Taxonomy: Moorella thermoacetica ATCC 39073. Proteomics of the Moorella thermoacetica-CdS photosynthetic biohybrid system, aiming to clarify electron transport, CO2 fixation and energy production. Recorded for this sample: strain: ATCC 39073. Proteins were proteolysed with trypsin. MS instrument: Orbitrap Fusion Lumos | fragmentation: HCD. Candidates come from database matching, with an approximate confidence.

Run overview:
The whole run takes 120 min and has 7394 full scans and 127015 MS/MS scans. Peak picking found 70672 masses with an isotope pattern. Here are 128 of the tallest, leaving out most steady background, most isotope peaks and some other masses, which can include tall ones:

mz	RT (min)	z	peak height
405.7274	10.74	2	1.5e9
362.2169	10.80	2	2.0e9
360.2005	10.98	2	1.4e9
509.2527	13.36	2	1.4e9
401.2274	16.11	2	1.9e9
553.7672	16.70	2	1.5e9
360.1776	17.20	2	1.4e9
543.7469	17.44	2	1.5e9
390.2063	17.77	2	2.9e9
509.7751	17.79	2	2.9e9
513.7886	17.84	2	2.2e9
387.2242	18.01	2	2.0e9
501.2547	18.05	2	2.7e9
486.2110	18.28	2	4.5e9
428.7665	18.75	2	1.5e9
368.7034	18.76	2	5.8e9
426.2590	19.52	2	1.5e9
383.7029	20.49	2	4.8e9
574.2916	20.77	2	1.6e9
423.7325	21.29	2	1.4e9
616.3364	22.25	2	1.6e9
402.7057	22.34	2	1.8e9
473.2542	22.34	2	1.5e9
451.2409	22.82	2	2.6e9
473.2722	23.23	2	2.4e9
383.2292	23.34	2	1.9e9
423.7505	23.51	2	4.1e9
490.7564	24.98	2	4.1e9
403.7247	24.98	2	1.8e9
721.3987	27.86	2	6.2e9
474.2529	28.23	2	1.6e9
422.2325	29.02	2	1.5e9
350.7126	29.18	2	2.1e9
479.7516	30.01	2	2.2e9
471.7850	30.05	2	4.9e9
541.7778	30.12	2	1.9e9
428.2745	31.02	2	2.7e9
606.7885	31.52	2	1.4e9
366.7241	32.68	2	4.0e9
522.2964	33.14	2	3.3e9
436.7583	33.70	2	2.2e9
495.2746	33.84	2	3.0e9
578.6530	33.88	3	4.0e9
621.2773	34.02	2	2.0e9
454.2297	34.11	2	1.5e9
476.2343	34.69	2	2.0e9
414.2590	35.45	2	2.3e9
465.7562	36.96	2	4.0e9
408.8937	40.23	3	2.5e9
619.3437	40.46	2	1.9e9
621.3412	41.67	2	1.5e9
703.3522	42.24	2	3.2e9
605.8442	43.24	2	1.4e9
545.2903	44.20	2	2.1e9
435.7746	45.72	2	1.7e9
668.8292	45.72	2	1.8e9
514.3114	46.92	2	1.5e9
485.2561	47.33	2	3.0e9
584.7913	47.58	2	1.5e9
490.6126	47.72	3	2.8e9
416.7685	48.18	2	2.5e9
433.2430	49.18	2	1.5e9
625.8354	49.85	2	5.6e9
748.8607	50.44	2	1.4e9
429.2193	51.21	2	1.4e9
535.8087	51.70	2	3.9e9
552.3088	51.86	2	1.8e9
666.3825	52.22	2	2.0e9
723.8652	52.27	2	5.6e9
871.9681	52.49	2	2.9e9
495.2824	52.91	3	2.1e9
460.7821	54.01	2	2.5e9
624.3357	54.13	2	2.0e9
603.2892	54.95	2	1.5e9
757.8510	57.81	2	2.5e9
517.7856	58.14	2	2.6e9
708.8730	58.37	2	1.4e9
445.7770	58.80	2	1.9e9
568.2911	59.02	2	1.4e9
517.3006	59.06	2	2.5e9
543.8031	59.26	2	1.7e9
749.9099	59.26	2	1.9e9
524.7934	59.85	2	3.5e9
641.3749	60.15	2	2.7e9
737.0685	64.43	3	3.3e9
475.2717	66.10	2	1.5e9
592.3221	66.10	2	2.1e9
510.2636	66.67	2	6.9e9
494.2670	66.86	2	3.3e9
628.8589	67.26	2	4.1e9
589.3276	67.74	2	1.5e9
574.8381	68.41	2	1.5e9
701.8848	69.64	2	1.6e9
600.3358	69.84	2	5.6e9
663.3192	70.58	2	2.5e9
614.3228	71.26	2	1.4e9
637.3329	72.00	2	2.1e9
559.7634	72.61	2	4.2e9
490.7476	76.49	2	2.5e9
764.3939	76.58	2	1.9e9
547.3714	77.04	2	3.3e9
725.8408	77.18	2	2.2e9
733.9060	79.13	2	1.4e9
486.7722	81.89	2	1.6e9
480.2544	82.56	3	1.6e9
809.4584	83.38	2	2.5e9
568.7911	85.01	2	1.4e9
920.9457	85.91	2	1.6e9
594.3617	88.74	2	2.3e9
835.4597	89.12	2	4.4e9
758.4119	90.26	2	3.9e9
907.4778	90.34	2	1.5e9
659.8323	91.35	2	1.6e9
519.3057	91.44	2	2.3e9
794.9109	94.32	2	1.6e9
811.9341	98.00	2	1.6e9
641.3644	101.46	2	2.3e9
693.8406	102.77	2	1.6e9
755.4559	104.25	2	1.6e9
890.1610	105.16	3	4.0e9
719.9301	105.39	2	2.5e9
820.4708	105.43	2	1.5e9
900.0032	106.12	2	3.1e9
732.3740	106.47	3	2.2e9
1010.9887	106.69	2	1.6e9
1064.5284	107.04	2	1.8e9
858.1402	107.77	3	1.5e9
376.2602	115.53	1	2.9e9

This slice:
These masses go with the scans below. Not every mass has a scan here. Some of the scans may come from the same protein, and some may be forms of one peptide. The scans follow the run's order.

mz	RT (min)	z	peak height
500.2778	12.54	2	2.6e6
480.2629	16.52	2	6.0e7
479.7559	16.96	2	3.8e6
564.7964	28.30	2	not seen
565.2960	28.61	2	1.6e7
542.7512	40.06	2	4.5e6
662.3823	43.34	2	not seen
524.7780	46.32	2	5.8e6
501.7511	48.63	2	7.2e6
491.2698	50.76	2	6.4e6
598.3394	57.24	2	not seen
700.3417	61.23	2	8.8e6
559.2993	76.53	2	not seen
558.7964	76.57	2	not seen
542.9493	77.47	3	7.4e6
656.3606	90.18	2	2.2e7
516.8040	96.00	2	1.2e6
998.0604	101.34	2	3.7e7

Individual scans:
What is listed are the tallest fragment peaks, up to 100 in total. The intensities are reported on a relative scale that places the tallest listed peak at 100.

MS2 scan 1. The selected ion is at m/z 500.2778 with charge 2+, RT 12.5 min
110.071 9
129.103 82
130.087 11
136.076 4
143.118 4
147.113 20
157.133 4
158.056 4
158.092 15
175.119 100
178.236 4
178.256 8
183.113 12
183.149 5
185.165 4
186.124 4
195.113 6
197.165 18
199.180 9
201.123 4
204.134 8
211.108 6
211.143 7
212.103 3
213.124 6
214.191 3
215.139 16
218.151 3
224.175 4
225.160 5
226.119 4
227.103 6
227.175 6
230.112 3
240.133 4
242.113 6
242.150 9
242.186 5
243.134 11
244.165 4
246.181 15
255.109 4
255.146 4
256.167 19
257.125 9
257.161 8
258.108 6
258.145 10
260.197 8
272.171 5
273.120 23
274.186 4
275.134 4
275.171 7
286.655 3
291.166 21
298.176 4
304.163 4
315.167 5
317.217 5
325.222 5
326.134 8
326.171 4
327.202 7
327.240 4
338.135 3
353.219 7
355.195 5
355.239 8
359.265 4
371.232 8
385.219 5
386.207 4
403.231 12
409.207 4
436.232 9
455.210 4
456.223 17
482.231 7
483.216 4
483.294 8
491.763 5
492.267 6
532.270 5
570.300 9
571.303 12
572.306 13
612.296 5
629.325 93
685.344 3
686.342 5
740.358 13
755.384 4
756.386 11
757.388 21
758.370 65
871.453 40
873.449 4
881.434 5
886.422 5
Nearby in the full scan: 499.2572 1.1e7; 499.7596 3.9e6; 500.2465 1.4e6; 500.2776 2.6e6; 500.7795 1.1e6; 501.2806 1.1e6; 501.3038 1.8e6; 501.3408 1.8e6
Putative peptide: KIEPEVER, probability 99%
From: Stage V sporulation protein D (Moth_0837, Q2RK85)
Annotation: 158.09 y1-NH3 | 175.12 y1 | 214.19 a2 | 224.18 b2-H2O | 225.16 b2-NH3 | 242.19 b2 | 304.16 y2 | 315.17 y5++ | 326.17 internal PEV | 353.22 b3-H2O | 371.23 b3 | 385.22 y3-H2O | 386.21 y3-NH3 | 403.23 y3 | 436.23 y7++ | 491.76 precursor-NH3++ | 492.27 precursor-NH3++ isotope | 532.27 y4 | 612.30 y5-NH3 | 629.33 y5 | 740.36 y6-H2O | 758.37 y6 | 871.45 y7

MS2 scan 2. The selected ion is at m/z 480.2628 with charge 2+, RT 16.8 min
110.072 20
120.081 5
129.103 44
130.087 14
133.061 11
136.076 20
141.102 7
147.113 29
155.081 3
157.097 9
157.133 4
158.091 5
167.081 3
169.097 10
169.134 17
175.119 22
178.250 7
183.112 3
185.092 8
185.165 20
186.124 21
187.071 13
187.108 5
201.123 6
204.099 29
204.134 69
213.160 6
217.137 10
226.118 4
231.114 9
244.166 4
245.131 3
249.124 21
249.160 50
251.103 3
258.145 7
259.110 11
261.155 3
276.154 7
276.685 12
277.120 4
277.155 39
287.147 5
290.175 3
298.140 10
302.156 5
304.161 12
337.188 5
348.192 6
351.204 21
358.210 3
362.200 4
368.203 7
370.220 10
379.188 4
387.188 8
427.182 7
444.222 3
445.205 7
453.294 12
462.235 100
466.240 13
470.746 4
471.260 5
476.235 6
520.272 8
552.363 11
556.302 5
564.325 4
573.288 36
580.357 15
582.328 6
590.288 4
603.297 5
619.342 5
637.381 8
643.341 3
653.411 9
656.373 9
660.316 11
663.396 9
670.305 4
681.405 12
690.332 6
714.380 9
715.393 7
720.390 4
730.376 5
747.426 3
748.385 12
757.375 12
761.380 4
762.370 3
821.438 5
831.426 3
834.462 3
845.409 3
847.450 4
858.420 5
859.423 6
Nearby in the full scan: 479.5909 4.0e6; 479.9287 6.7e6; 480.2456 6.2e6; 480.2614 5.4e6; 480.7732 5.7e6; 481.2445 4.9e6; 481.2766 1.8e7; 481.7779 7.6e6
Putative peptide: LMASPTNPK isolated at M+1, probability 55%; else IMASPTNPK isolated at M+1, probability 20%
From: Stage V sporulation protein D (Moth_0837, Q2RK85), if the peptide is right
Annotation under the best match: 129.10 y1-H2O | 130.09 y1-NH3 | 147.11 y1 | 217.14 a2 | 244.17 y2 | 245.13 b2 | 358.21 y3 | 470.75 precursor-H2O++ | 556.30 y5 | 643.34 y6 | 714.38 y7 | 845.41 y8

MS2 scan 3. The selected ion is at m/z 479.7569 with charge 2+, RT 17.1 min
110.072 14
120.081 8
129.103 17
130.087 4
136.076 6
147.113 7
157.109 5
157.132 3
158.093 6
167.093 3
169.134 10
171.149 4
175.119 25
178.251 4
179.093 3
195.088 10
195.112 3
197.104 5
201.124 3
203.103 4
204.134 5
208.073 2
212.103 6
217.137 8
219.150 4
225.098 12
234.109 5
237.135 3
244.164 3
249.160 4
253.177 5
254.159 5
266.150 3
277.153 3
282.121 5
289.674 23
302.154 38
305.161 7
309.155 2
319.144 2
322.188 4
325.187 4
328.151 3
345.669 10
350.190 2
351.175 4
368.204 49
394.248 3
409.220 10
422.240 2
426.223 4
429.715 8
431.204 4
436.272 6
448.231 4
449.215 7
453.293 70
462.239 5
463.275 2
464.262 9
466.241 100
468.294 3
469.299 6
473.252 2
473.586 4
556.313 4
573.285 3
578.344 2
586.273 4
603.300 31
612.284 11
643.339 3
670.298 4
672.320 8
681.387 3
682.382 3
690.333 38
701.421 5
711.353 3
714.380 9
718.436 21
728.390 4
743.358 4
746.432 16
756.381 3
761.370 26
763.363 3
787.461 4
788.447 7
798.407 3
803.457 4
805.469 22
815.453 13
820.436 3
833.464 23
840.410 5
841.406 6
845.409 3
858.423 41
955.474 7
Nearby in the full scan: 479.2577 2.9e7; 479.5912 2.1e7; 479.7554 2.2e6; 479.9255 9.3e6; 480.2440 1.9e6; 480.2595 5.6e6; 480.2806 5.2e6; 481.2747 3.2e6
Putative peptide: LMASPTNPK, probability 45%; else IMASPTNPK, probability 45%
From: Stage V sporulation protein D (Moth_0837, Q2RK85)
Annotation under the best match: 129.10 y1-H2O | 130.09 y1-NH3 | 147.11 y1 | 217.14 a2 | 244.16 y2 | 556.31 y5 | 643.34 y6 | 714.38 y7 | 845.41 y8
Apparently also in the isolation window: RPNLPPASHGSFR/3 at m/z 479.26, with 175.12 y1 | 254.16 b2 | 322.19 y2 | 368.20 b3 | 409.22 y3 | 466.24 y4 | 578.34 b5 | 603.30 y5 | 690.33 y6 | 746.43 b7 | 761.37 y7 | 833.46 b8 | 858.42 y8 | 955.47 y9

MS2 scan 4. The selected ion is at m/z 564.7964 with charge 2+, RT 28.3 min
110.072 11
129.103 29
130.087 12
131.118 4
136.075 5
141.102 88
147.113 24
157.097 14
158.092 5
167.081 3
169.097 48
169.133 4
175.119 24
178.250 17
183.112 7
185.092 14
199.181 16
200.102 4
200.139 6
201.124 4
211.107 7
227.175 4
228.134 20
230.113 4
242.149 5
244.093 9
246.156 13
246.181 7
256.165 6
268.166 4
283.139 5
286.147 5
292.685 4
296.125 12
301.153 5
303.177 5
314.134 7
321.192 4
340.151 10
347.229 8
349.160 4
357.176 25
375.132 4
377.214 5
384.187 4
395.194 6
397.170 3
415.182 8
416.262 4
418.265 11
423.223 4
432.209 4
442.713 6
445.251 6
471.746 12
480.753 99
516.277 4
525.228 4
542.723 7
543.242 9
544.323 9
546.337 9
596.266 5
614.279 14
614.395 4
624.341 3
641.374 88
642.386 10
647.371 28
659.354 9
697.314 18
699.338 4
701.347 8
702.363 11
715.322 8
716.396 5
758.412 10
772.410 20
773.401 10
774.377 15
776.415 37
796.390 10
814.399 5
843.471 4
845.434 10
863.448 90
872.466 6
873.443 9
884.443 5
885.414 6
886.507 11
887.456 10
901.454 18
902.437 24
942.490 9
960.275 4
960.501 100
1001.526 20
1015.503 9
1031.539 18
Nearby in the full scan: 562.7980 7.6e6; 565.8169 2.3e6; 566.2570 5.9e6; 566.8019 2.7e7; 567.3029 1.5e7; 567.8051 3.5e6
Putative peptide: LNEMPVAAQR, probability 99%
From: Stage V sporulation protein D (Moth_0837, Q2RK85)
Annotation: 158.09 y1-NH3 | 175.12 y1 | 200.14 a2 | 211.11 b2-NH3 | 228.13 b2 | 286.15 y2-NH3 | 303.18 y2 | 321.19 y6++ | 340.15 b3-NH3 | 357.18 b3 | 442.71 y8-NH3++ | 445.25 y4 | 544.32 y5 | 624.34 y6-NH3 | 641.37 y6 | 772.41 y7 | 901.45 y8 | 1015.50 y9

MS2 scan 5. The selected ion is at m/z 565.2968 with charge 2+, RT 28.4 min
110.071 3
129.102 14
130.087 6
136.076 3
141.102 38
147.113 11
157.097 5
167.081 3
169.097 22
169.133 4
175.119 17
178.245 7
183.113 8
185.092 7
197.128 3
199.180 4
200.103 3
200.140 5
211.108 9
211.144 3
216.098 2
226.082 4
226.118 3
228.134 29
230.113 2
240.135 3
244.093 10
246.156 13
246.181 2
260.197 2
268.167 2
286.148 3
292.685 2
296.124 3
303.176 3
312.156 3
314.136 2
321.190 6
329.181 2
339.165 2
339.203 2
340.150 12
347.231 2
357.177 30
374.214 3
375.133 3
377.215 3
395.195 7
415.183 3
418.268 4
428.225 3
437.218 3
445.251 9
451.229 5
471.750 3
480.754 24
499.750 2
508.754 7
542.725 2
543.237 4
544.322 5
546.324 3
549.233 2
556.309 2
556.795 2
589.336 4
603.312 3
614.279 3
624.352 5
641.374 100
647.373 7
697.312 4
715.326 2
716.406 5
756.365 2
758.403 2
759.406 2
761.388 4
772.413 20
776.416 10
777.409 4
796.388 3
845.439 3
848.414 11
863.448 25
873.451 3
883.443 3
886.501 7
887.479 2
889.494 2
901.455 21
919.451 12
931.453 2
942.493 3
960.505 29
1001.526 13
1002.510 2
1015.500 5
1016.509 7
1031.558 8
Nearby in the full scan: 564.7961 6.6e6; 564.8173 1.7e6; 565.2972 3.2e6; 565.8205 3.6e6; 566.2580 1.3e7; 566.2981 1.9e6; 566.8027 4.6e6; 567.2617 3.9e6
Putative peptide: LNEMPVAAQR isolated at M+1, probability 99%
From: Stage V sporulation protein D (Moth_0837, Q2RK85)
Annotation: 175.12 y1 | 200.14 a2 | 211.11 b2-NH3 | 228.13 b2 | 268.17 internal PVA | 286.15 y2-NH3 | 303.18 y2 | 321.19 y6++ | 329.18 a3 | 339.17 b3-H2O | 339.20 internal PVAA | 340.15 b3-NH3 | 357.18 b3 | 374.21 y3 | 375.13 internal NEM | 428.23 y4-NH3 | 445.25 y4 | 451.23 y8++ | 544.32 y5 | 624.35 y6-NH3 | 641.37 y6 | 772.41 y7 | 883.44 y8-H2O | 901.46 y8 | 1015.50 y9 | 1016.51 y9 isotope

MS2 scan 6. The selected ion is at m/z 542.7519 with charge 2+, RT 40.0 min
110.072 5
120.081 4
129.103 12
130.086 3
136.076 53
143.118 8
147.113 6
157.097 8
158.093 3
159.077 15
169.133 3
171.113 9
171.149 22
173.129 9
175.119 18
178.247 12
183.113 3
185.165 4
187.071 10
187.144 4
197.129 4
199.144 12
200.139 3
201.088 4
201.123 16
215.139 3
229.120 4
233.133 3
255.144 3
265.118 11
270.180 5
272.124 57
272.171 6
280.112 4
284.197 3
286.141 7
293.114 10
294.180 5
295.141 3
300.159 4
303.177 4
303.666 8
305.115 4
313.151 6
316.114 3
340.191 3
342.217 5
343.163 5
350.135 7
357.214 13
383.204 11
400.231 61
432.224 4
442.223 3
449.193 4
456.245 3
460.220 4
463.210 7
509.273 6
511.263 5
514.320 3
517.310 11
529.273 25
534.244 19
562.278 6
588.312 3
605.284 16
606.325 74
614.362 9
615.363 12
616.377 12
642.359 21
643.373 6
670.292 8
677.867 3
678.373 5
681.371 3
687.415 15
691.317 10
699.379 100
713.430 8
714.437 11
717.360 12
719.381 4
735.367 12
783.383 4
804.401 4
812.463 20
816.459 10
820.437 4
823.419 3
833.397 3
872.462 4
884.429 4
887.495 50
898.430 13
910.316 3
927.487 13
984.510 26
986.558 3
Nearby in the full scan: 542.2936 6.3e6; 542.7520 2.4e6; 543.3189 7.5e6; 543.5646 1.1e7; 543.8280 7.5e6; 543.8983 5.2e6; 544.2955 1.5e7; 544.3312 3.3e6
Putative peptide: DAYEPGSAFK, probability 99%
From: Stage V sporulation protein D (Moth_0837, Q2RK85)
Annotation: 120.08 Imm-F | 129.10 y1-H2O | 130.09 y1-NH3 | 136.08 Imm-Y | 147.11 y1 | 159.08 a2 | 187.07 b2 | 294.18 y2 | 303.67 y6++ | 313.15 internal PGSA | 350.14 b3 | 460.22 internal PGSAF | 509.27 y5 | 588.31 y6-H2O | 606.33 y6 | 717.36 y7-H2O | 735.37 y7 | 898.43 y8
Apparently also in the isolation window: VGDLGLEPGAR/2 at m/z 542.29, with 157.10 b2 | 175.12 y1 | 272.12 b3 | 303.18 y3 | 400.23 y4 | 529.27 y5 | 642.36 y6 | 699.38 y7 | 812.46 y8 | 927.49 y9 | 984.51 y10

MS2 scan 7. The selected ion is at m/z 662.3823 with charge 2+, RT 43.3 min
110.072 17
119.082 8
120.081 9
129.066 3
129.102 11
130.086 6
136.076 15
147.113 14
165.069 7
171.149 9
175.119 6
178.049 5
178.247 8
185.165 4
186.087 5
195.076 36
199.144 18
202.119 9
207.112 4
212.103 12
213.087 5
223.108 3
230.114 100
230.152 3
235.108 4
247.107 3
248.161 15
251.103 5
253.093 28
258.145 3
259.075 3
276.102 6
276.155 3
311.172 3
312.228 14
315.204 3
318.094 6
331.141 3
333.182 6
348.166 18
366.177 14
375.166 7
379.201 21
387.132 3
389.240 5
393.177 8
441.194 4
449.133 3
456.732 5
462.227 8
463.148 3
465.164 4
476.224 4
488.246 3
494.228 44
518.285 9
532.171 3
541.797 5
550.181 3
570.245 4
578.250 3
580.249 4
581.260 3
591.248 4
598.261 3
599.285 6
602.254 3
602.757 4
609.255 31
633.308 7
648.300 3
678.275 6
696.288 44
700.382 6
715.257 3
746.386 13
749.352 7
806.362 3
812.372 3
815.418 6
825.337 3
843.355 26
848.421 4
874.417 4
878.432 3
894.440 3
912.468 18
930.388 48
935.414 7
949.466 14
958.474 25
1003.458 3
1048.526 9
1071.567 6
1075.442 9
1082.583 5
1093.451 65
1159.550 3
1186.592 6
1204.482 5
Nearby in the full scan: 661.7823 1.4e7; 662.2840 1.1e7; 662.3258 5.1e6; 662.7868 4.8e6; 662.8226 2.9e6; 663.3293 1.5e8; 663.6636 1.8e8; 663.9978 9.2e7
Putative peptide: VVLVPDHFTPAK isolated at M+1, probability 25%; else KLPGIEVVPESR, probability 10%
From: 3-isopropylmalate dehydratase large subunit (leuC, Q2RG98), if the peptide is right
Annotation under the best match: 110.07 Imm-H | 120.08 Imm-F | 129.10 y1-H2O | 130.09 y1-NH3 | 147.11 y1 | 171.15 a2 | 199.14 b2 | 312.23 b3 | 315.20 y3 | 456.73 y8++ | 700.38 y6 | 815.42 y7 | 894.44 y8-H2O | 912.47 y8
Apparently also in the isolation window: TQYSFSDDMTK/2 at m/z 661.78, with 230.11 b2 | 248.16 y2 | 379.20 y3 | 393.18 b3 | 494.23 y4 | 609.26 y5 | 696.29 y6 | 843.36 y7 | 930.39 y8 | 1093.45 y9

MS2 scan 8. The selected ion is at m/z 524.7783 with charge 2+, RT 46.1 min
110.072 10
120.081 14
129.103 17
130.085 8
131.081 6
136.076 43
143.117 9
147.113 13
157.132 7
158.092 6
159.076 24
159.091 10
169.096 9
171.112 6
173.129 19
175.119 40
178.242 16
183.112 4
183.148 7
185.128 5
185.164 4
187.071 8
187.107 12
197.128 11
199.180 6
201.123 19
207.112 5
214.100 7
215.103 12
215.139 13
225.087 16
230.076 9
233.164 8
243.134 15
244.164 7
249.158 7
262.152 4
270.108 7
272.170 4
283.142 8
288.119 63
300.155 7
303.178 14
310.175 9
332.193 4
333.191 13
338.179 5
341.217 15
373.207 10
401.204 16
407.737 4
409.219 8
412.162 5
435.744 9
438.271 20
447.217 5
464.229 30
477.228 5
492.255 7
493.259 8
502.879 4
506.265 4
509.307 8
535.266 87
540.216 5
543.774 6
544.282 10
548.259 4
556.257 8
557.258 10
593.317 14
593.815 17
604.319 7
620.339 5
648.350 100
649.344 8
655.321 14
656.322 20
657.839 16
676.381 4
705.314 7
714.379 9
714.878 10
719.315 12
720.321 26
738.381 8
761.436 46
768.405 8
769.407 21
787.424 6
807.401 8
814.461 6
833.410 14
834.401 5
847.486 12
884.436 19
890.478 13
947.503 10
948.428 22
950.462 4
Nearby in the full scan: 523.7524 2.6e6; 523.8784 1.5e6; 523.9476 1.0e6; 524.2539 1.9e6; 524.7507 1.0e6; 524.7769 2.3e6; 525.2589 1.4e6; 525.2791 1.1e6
Putative peptide: TGEILAMASR, probability 99%
From: Stage V sporulation protein D (Moth_0837, Q2RK85)
Annotation: 131.08 a2 | 158.09 y1-NH3 | 159.08 b2 | 175.12 y1 | 262.15 y2 | 270.11 b3-H2O | 288.12 b3 | 300.16 internal GEI | 333.19 y3 | 373.21 a4 | 401.20 b4 | 464.23 y4 | 535.27 y5 | 648.35 y6 | 761.44 y7 | 890.48 y8 | 947.50 y9

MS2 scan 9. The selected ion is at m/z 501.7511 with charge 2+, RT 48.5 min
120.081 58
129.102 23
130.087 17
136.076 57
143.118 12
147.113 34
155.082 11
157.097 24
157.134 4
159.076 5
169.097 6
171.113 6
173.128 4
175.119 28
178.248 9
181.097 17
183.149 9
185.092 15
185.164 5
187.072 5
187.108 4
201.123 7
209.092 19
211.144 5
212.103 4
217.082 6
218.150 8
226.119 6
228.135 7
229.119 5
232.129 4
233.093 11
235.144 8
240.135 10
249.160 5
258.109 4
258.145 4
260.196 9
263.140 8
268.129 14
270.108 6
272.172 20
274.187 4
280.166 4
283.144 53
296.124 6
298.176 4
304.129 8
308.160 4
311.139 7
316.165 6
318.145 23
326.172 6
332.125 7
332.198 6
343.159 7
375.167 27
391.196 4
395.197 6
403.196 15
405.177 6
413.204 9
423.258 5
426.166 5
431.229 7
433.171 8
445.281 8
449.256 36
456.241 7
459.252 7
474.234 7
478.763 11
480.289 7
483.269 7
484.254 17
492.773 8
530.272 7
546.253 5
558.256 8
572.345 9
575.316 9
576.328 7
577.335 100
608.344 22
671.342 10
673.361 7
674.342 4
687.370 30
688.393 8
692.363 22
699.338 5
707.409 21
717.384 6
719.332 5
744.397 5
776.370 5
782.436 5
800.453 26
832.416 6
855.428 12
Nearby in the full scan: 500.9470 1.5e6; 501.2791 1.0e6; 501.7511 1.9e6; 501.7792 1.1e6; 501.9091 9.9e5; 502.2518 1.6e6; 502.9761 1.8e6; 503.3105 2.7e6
Putative peptide: FYDPGYIK, probability 99%
From: Stage V sporulation protein D (Moth_0837, Q2RK85)
Annotation: 120.08 Imm-F | 129.10 y1-H2O | 130.09 y1-NH3 | 136.08 Imm-Y | 147.11 y1 | 232.13 y4-NH3++ | 260.20 y2 | 270.11 internal DPG | 283.14 a2 | 311.14 b2 | 318.15 internal PGY | 423.26 y3 | 426.17 b3 | 431.23 internal PGYI | 433.17 internal YDPG | 480.29 y4 | 577.34 y5 | 692.36 y6 | 855.43 y7

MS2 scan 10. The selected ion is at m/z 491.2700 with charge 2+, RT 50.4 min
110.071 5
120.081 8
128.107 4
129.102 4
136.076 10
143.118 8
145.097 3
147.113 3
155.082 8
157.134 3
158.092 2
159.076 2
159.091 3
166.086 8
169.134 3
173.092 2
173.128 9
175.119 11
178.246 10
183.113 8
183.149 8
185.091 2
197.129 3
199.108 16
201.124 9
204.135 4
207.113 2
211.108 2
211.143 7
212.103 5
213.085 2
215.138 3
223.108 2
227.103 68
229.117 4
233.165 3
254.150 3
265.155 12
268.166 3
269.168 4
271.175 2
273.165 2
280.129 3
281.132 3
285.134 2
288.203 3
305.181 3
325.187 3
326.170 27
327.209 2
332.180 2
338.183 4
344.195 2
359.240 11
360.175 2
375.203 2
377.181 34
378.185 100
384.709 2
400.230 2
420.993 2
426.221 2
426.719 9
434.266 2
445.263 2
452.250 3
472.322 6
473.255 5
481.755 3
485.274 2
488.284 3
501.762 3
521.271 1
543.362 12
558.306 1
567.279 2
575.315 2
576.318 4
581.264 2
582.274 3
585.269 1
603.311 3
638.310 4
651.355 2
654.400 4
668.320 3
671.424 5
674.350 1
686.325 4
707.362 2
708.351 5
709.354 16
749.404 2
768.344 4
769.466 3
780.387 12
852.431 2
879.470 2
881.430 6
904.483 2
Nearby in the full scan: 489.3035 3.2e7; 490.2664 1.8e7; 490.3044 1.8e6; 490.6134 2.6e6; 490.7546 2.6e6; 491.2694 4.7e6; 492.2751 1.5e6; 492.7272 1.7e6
Putative peptide: unidentified

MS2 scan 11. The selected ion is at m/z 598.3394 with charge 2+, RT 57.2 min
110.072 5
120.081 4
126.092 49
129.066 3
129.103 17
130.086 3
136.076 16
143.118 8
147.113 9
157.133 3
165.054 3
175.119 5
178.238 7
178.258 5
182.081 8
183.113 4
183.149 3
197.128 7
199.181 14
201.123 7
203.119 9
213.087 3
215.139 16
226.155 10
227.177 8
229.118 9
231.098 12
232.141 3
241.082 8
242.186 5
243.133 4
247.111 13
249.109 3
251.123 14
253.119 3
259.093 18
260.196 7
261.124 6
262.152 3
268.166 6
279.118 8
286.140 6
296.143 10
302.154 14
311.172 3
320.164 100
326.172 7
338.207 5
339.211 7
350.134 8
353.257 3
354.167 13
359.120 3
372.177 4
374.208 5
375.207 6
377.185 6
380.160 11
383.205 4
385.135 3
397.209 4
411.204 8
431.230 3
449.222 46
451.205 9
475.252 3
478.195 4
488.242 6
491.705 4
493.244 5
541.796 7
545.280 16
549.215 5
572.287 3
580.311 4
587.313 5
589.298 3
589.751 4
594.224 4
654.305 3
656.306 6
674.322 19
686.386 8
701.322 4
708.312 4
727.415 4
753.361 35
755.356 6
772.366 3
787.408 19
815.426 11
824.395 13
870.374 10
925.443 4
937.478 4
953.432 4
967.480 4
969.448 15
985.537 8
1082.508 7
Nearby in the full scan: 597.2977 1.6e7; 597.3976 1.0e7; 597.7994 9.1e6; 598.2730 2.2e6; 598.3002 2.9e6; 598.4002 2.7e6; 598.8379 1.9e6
Putative peptide: LPGIEVVPESR, probability 90%
From: Stage V sporulation protein D (Moth_0837, Q2RK85)
Annotation: 175.12 y1 | 183.15 a2 | 262.15 y2 | 268.17 b3 | 488.24 y4 | 541.80 y10++ | 587.31 y5 | 686.39 y6 | 815.43 y7 | 985.54 y9

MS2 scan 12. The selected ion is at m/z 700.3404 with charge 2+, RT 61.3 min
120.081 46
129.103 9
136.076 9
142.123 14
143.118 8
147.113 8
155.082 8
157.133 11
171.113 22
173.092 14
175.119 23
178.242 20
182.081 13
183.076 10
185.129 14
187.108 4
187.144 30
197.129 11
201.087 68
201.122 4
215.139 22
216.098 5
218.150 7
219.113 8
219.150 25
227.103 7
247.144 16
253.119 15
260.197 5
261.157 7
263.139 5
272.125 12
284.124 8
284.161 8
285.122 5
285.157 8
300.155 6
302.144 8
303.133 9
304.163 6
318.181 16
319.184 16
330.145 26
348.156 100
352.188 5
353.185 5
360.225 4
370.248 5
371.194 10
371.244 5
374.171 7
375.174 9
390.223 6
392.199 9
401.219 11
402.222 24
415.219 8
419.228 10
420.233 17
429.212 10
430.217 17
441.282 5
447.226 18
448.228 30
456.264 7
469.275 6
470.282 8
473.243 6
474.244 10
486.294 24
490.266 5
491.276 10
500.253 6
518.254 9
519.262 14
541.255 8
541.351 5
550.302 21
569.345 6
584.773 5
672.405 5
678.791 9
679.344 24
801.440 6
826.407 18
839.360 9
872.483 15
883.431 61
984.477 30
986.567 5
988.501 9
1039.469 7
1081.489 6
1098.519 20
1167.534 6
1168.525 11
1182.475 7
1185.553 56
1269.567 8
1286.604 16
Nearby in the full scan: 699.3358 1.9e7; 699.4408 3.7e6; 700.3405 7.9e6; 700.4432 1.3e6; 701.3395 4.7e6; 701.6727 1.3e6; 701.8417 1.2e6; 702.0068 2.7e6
Putative peptide: ITSNTGFEFVER, probability 90%
From: Stage V sporulation protein D (Moth_0837, Q2RK85)
Annotation: 120.08 Imm-F | 175.12 y1 | 187.14 a2 | 197.13 b2-H2O | 215.14 b2 | 284.16 b3-H2O | 304.16 y2 | 541.26 y9-NH3++ | 550.30 y4 | 584.77 y10-NH3++ | 679.34 y5 | 826.41 y6 | 883.43 y7 | 984.48 y8 | 1081.49 y9-NH3 | 1098.52 y9 | 1167.53 y10-H2O | 1168.53 y10-NH3 | 1185.55 y10 | 1269.57 y11-NH3 | 1286.60 y11

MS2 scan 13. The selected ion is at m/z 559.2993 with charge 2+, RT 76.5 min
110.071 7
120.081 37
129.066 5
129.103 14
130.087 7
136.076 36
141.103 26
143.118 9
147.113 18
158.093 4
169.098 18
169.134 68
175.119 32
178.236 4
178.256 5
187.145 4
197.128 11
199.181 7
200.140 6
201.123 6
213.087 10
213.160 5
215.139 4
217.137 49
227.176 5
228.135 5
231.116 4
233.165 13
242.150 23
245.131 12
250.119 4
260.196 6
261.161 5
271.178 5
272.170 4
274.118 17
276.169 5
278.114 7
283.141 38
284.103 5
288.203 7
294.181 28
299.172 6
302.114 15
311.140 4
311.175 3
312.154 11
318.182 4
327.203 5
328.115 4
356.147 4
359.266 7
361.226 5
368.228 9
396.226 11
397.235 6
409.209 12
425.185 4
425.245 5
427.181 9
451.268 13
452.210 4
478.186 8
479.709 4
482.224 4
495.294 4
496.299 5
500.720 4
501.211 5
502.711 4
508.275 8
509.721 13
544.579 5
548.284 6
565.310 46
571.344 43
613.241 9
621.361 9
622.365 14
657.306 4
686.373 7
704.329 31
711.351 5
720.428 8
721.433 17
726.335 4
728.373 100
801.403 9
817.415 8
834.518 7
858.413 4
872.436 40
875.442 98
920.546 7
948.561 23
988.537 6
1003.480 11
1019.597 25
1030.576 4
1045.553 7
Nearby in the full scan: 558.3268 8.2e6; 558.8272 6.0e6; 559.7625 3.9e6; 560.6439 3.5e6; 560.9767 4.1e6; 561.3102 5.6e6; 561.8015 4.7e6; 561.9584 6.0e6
Putative peptide: AGLFYNYIR isolated at M+1, probability 99%
From: Stage V sporulation protein D (Moth_0837, Q2RK85)
Annotation: 120.08 Imm-F | 129.07 b2 | 136.08 Imm-Y | 158.09 y1-NH3 | 175.12 y1 | 242.15 b3 | 271.18 y2-NH3 | 288.20 y2 | 318.18 internal GLF | 425.19 internal FYN | 451.27 y3 | 548.28 y4-NH3 | 565.31 y4 | 711.35 y5-NH3 | 728.37 y5 | 858.41 y6-NH3 | 875.44 y6 | 1045.55 y8

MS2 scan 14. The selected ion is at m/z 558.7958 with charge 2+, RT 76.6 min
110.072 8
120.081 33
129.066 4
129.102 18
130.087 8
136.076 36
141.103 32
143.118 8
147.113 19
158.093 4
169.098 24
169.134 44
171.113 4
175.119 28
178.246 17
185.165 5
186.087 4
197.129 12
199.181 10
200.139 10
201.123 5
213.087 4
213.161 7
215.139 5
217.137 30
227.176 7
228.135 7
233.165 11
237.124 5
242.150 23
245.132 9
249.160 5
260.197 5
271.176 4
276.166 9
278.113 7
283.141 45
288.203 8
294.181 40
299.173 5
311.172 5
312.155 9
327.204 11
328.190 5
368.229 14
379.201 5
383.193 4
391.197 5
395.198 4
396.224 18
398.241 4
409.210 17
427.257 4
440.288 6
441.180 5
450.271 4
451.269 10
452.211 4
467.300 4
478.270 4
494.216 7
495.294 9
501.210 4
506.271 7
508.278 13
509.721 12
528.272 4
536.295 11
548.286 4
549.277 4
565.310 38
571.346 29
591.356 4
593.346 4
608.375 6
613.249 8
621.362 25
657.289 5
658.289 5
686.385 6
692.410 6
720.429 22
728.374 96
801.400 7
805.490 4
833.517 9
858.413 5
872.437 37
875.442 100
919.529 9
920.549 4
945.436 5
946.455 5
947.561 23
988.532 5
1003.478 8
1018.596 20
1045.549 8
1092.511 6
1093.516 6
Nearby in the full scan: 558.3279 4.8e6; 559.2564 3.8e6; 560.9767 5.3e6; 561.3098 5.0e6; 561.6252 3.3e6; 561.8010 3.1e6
Putative peptide: AGLFYNYIR, probability 99%
From: Stage V sporulation protein D (Moth_0837, Q2RK85)
Annotation: 120.08 Imm-F | 129.07 b2 | 136.08 Imm-Y | 158.09 y1-NH3 | 175.12 y1 | 242.15 b3 | 271.18 y2-NH3 | 288.20 y2 | 391.20 internal NYI | 441.18 internal YNY | 451.27 y3 | 548.29 y4-NH3 | 565.31 y4 | 728.37 y5 | 858.41 y6-NH3 | 875.44 y6 | 988.53 y7 | 1045.55 y8

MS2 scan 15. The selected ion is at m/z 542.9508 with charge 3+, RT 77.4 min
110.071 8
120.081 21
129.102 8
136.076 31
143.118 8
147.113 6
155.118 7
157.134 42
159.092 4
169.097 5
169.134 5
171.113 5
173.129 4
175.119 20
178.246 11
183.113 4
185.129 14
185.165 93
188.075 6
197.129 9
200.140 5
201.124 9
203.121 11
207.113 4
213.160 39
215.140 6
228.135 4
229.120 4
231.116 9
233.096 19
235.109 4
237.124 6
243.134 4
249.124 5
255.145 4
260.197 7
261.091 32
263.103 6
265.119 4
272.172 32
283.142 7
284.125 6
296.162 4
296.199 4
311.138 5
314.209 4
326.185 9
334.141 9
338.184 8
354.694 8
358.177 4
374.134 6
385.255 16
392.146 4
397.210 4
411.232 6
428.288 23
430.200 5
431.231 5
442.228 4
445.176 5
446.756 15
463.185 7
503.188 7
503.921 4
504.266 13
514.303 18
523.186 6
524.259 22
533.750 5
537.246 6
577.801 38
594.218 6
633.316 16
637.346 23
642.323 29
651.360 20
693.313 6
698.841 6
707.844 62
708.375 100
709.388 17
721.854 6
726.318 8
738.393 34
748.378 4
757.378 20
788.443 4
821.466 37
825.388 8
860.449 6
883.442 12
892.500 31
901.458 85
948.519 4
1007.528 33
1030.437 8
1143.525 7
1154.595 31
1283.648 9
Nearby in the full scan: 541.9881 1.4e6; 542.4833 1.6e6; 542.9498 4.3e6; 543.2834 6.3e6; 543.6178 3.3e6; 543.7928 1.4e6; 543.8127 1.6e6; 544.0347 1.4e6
Putative peptide: IVMEFDALGHEIPR, probability 99%
From: Stage V sporulation protein D (Moth_0837, Q2RK85)
Annotation: 110.07 Imm-H | 120.08 Imm-F | 143.12 internal LG-CO | 157.13 internal AL-CO | 171.11 internal LG | 175.12 y1 | 185.13 internal AL | 185.17 a2 | 203.12 internal VM-CO | 213.16 b2 | 215.14 internal EI-CO | 231.12 internal VM | 233.10 internal ME-CO | 235.11 internal FD-CO | 243.13 internal EI | 255.15 y2-NH3 | 261.09 internal ME | 263.10 internal FD | 272.17 y2 | 326.19 y5++ | 334.14 internal FDA | 354.69 y6++ | 374.13 internal EFD-H2O | 385.26 y3 | 392.15 internal EFD | 411.23 y7++ | 446.76 y8++ | 463.19 internal EFDA | 504.27 y9++ | 514.30 y4 | 523.19 internal MEFD | 577.80 y10++ | 633.32 y11-H2O++ | 642.32 y11++ | 651.36 y5 | 698.84 y12-H2O++ | 707.84 y12++ | 708.38 y6 | 748.38 y13-H2O++ | 757.38 y13++ | 821.47 y7 | 892.50 y8 | 901.46 b8-H2O | 1007.53 y9 | 1154.60 y10 | 1283.65 y11

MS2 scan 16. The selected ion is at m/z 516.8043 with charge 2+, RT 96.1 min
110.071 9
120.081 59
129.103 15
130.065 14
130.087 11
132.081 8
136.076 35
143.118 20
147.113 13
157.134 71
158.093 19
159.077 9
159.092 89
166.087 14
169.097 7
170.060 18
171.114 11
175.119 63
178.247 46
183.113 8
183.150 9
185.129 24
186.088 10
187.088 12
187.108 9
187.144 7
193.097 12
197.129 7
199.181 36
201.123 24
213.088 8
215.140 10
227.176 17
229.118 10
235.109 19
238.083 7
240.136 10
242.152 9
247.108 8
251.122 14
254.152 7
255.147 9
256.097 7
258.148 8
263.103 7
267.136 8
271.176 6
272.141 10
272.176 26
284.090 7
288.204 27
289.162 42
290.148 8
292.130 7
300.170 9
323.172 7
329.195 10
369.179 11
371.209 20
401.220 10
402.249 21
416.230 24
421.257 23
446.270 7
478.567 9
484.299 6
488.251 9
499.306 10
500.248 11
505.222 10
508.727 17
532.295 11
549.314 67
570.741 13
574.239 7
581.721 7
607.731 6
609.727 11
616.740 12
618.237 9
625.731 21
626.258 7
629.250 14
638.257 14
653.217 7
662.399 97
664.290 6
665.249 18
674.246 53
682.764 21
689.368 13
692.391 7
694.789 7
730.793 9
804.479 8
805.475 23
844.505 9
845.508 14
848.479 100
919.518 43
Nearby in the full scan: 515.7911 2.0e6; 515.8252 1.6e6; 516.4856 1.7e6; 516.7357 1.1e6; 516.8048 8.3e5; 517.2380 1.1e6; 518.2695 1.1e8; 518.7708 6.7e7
Putative peptide: LAWLQFVR, probability 99%
From: Stage V sporulation protein D (Moth_0837, Q2RK85)
Annotation: 120.08 Imm-F | 157.13 a2 | 158.09 y1-NH3 | 159.09 Imm-W | 175.12 y1 | 185.13 b2 | 371.21 b3 | 416.23 y6-NH3++ | 421.26 y3 | 549.31 y4 | 662.40 y5 | 848.48 y6 | 919.52 y7

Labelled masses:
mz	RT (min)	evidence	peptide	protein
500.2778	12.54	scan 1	KIEPEVER	Stage V sporulation protein D (Q2RK85)
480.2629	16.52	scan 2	LMASPTNPK isolated at M+1 (uncertain)	Stage V sporulation protein D (Q2RK85), if the peptide is right
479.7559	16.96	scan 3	LMASPTNPK (I or L uncertain)	Stage V sporulation protein D (Q2RK85)
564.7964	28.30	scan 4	LNEMPVAAQR	Stage V sporulation protein D (Q2RK85)
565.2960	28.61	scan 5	LNEMPVAAQR isolated at M+1	Stage V sporulation protein D (Q2RK85)
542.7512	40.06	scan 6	DAYEPGSAFK	Stage V sporulation protein D (Q2RK85)
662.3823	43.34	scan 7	VVLVPDHFTPAK isolated at M+1 (only a guess)	leuC, if the peptide is right
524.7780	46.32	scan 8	TGEILAMASR	Stage V sporulation protein D (Q2RK85)
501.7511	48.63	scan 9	FYDPGYIK	Stage V sporulation protein D (Q2RK85)
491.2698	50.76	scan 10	unknown	-
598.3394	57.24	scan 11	LPGIEVVPESR	Stage V sporulation protein D (Q2RK85)
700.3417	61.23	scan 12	ITSNTGFEFVER	Stage V sporulation protein D (Q2RK85)
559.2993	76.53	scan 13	AGLFYNYIR isolated at M+1	Stage V sporulation protein D (Q2RK85)
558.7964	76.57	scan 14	AGLFYNYIR	Stage V sporulation protein D (Q2RK85)
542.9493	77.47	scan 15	IVMEFDALGHEIPR	Stage V sporulation protein D (Q2RK85)
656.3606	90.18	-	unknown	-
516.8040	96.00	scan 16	LAWLQFVR	Stage V sporulation protein D (Q2RK85)
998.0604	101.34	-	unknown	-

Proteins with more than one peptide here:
- Scans 1, 3, 4, 5, 6, 8, 9, 11, 12, 13, 14, 15 and 16: 11 peptides of Stage V sporulation protein D (Moth_0837, Q2RK85). These scans cover residues 29-36, 49-58, 113-124, 143-153, 194-207, 240-248, 259-268, 291-300, 319-326, 369-377 and 456-463 of its 711 residues. Scan 2 may belong here too.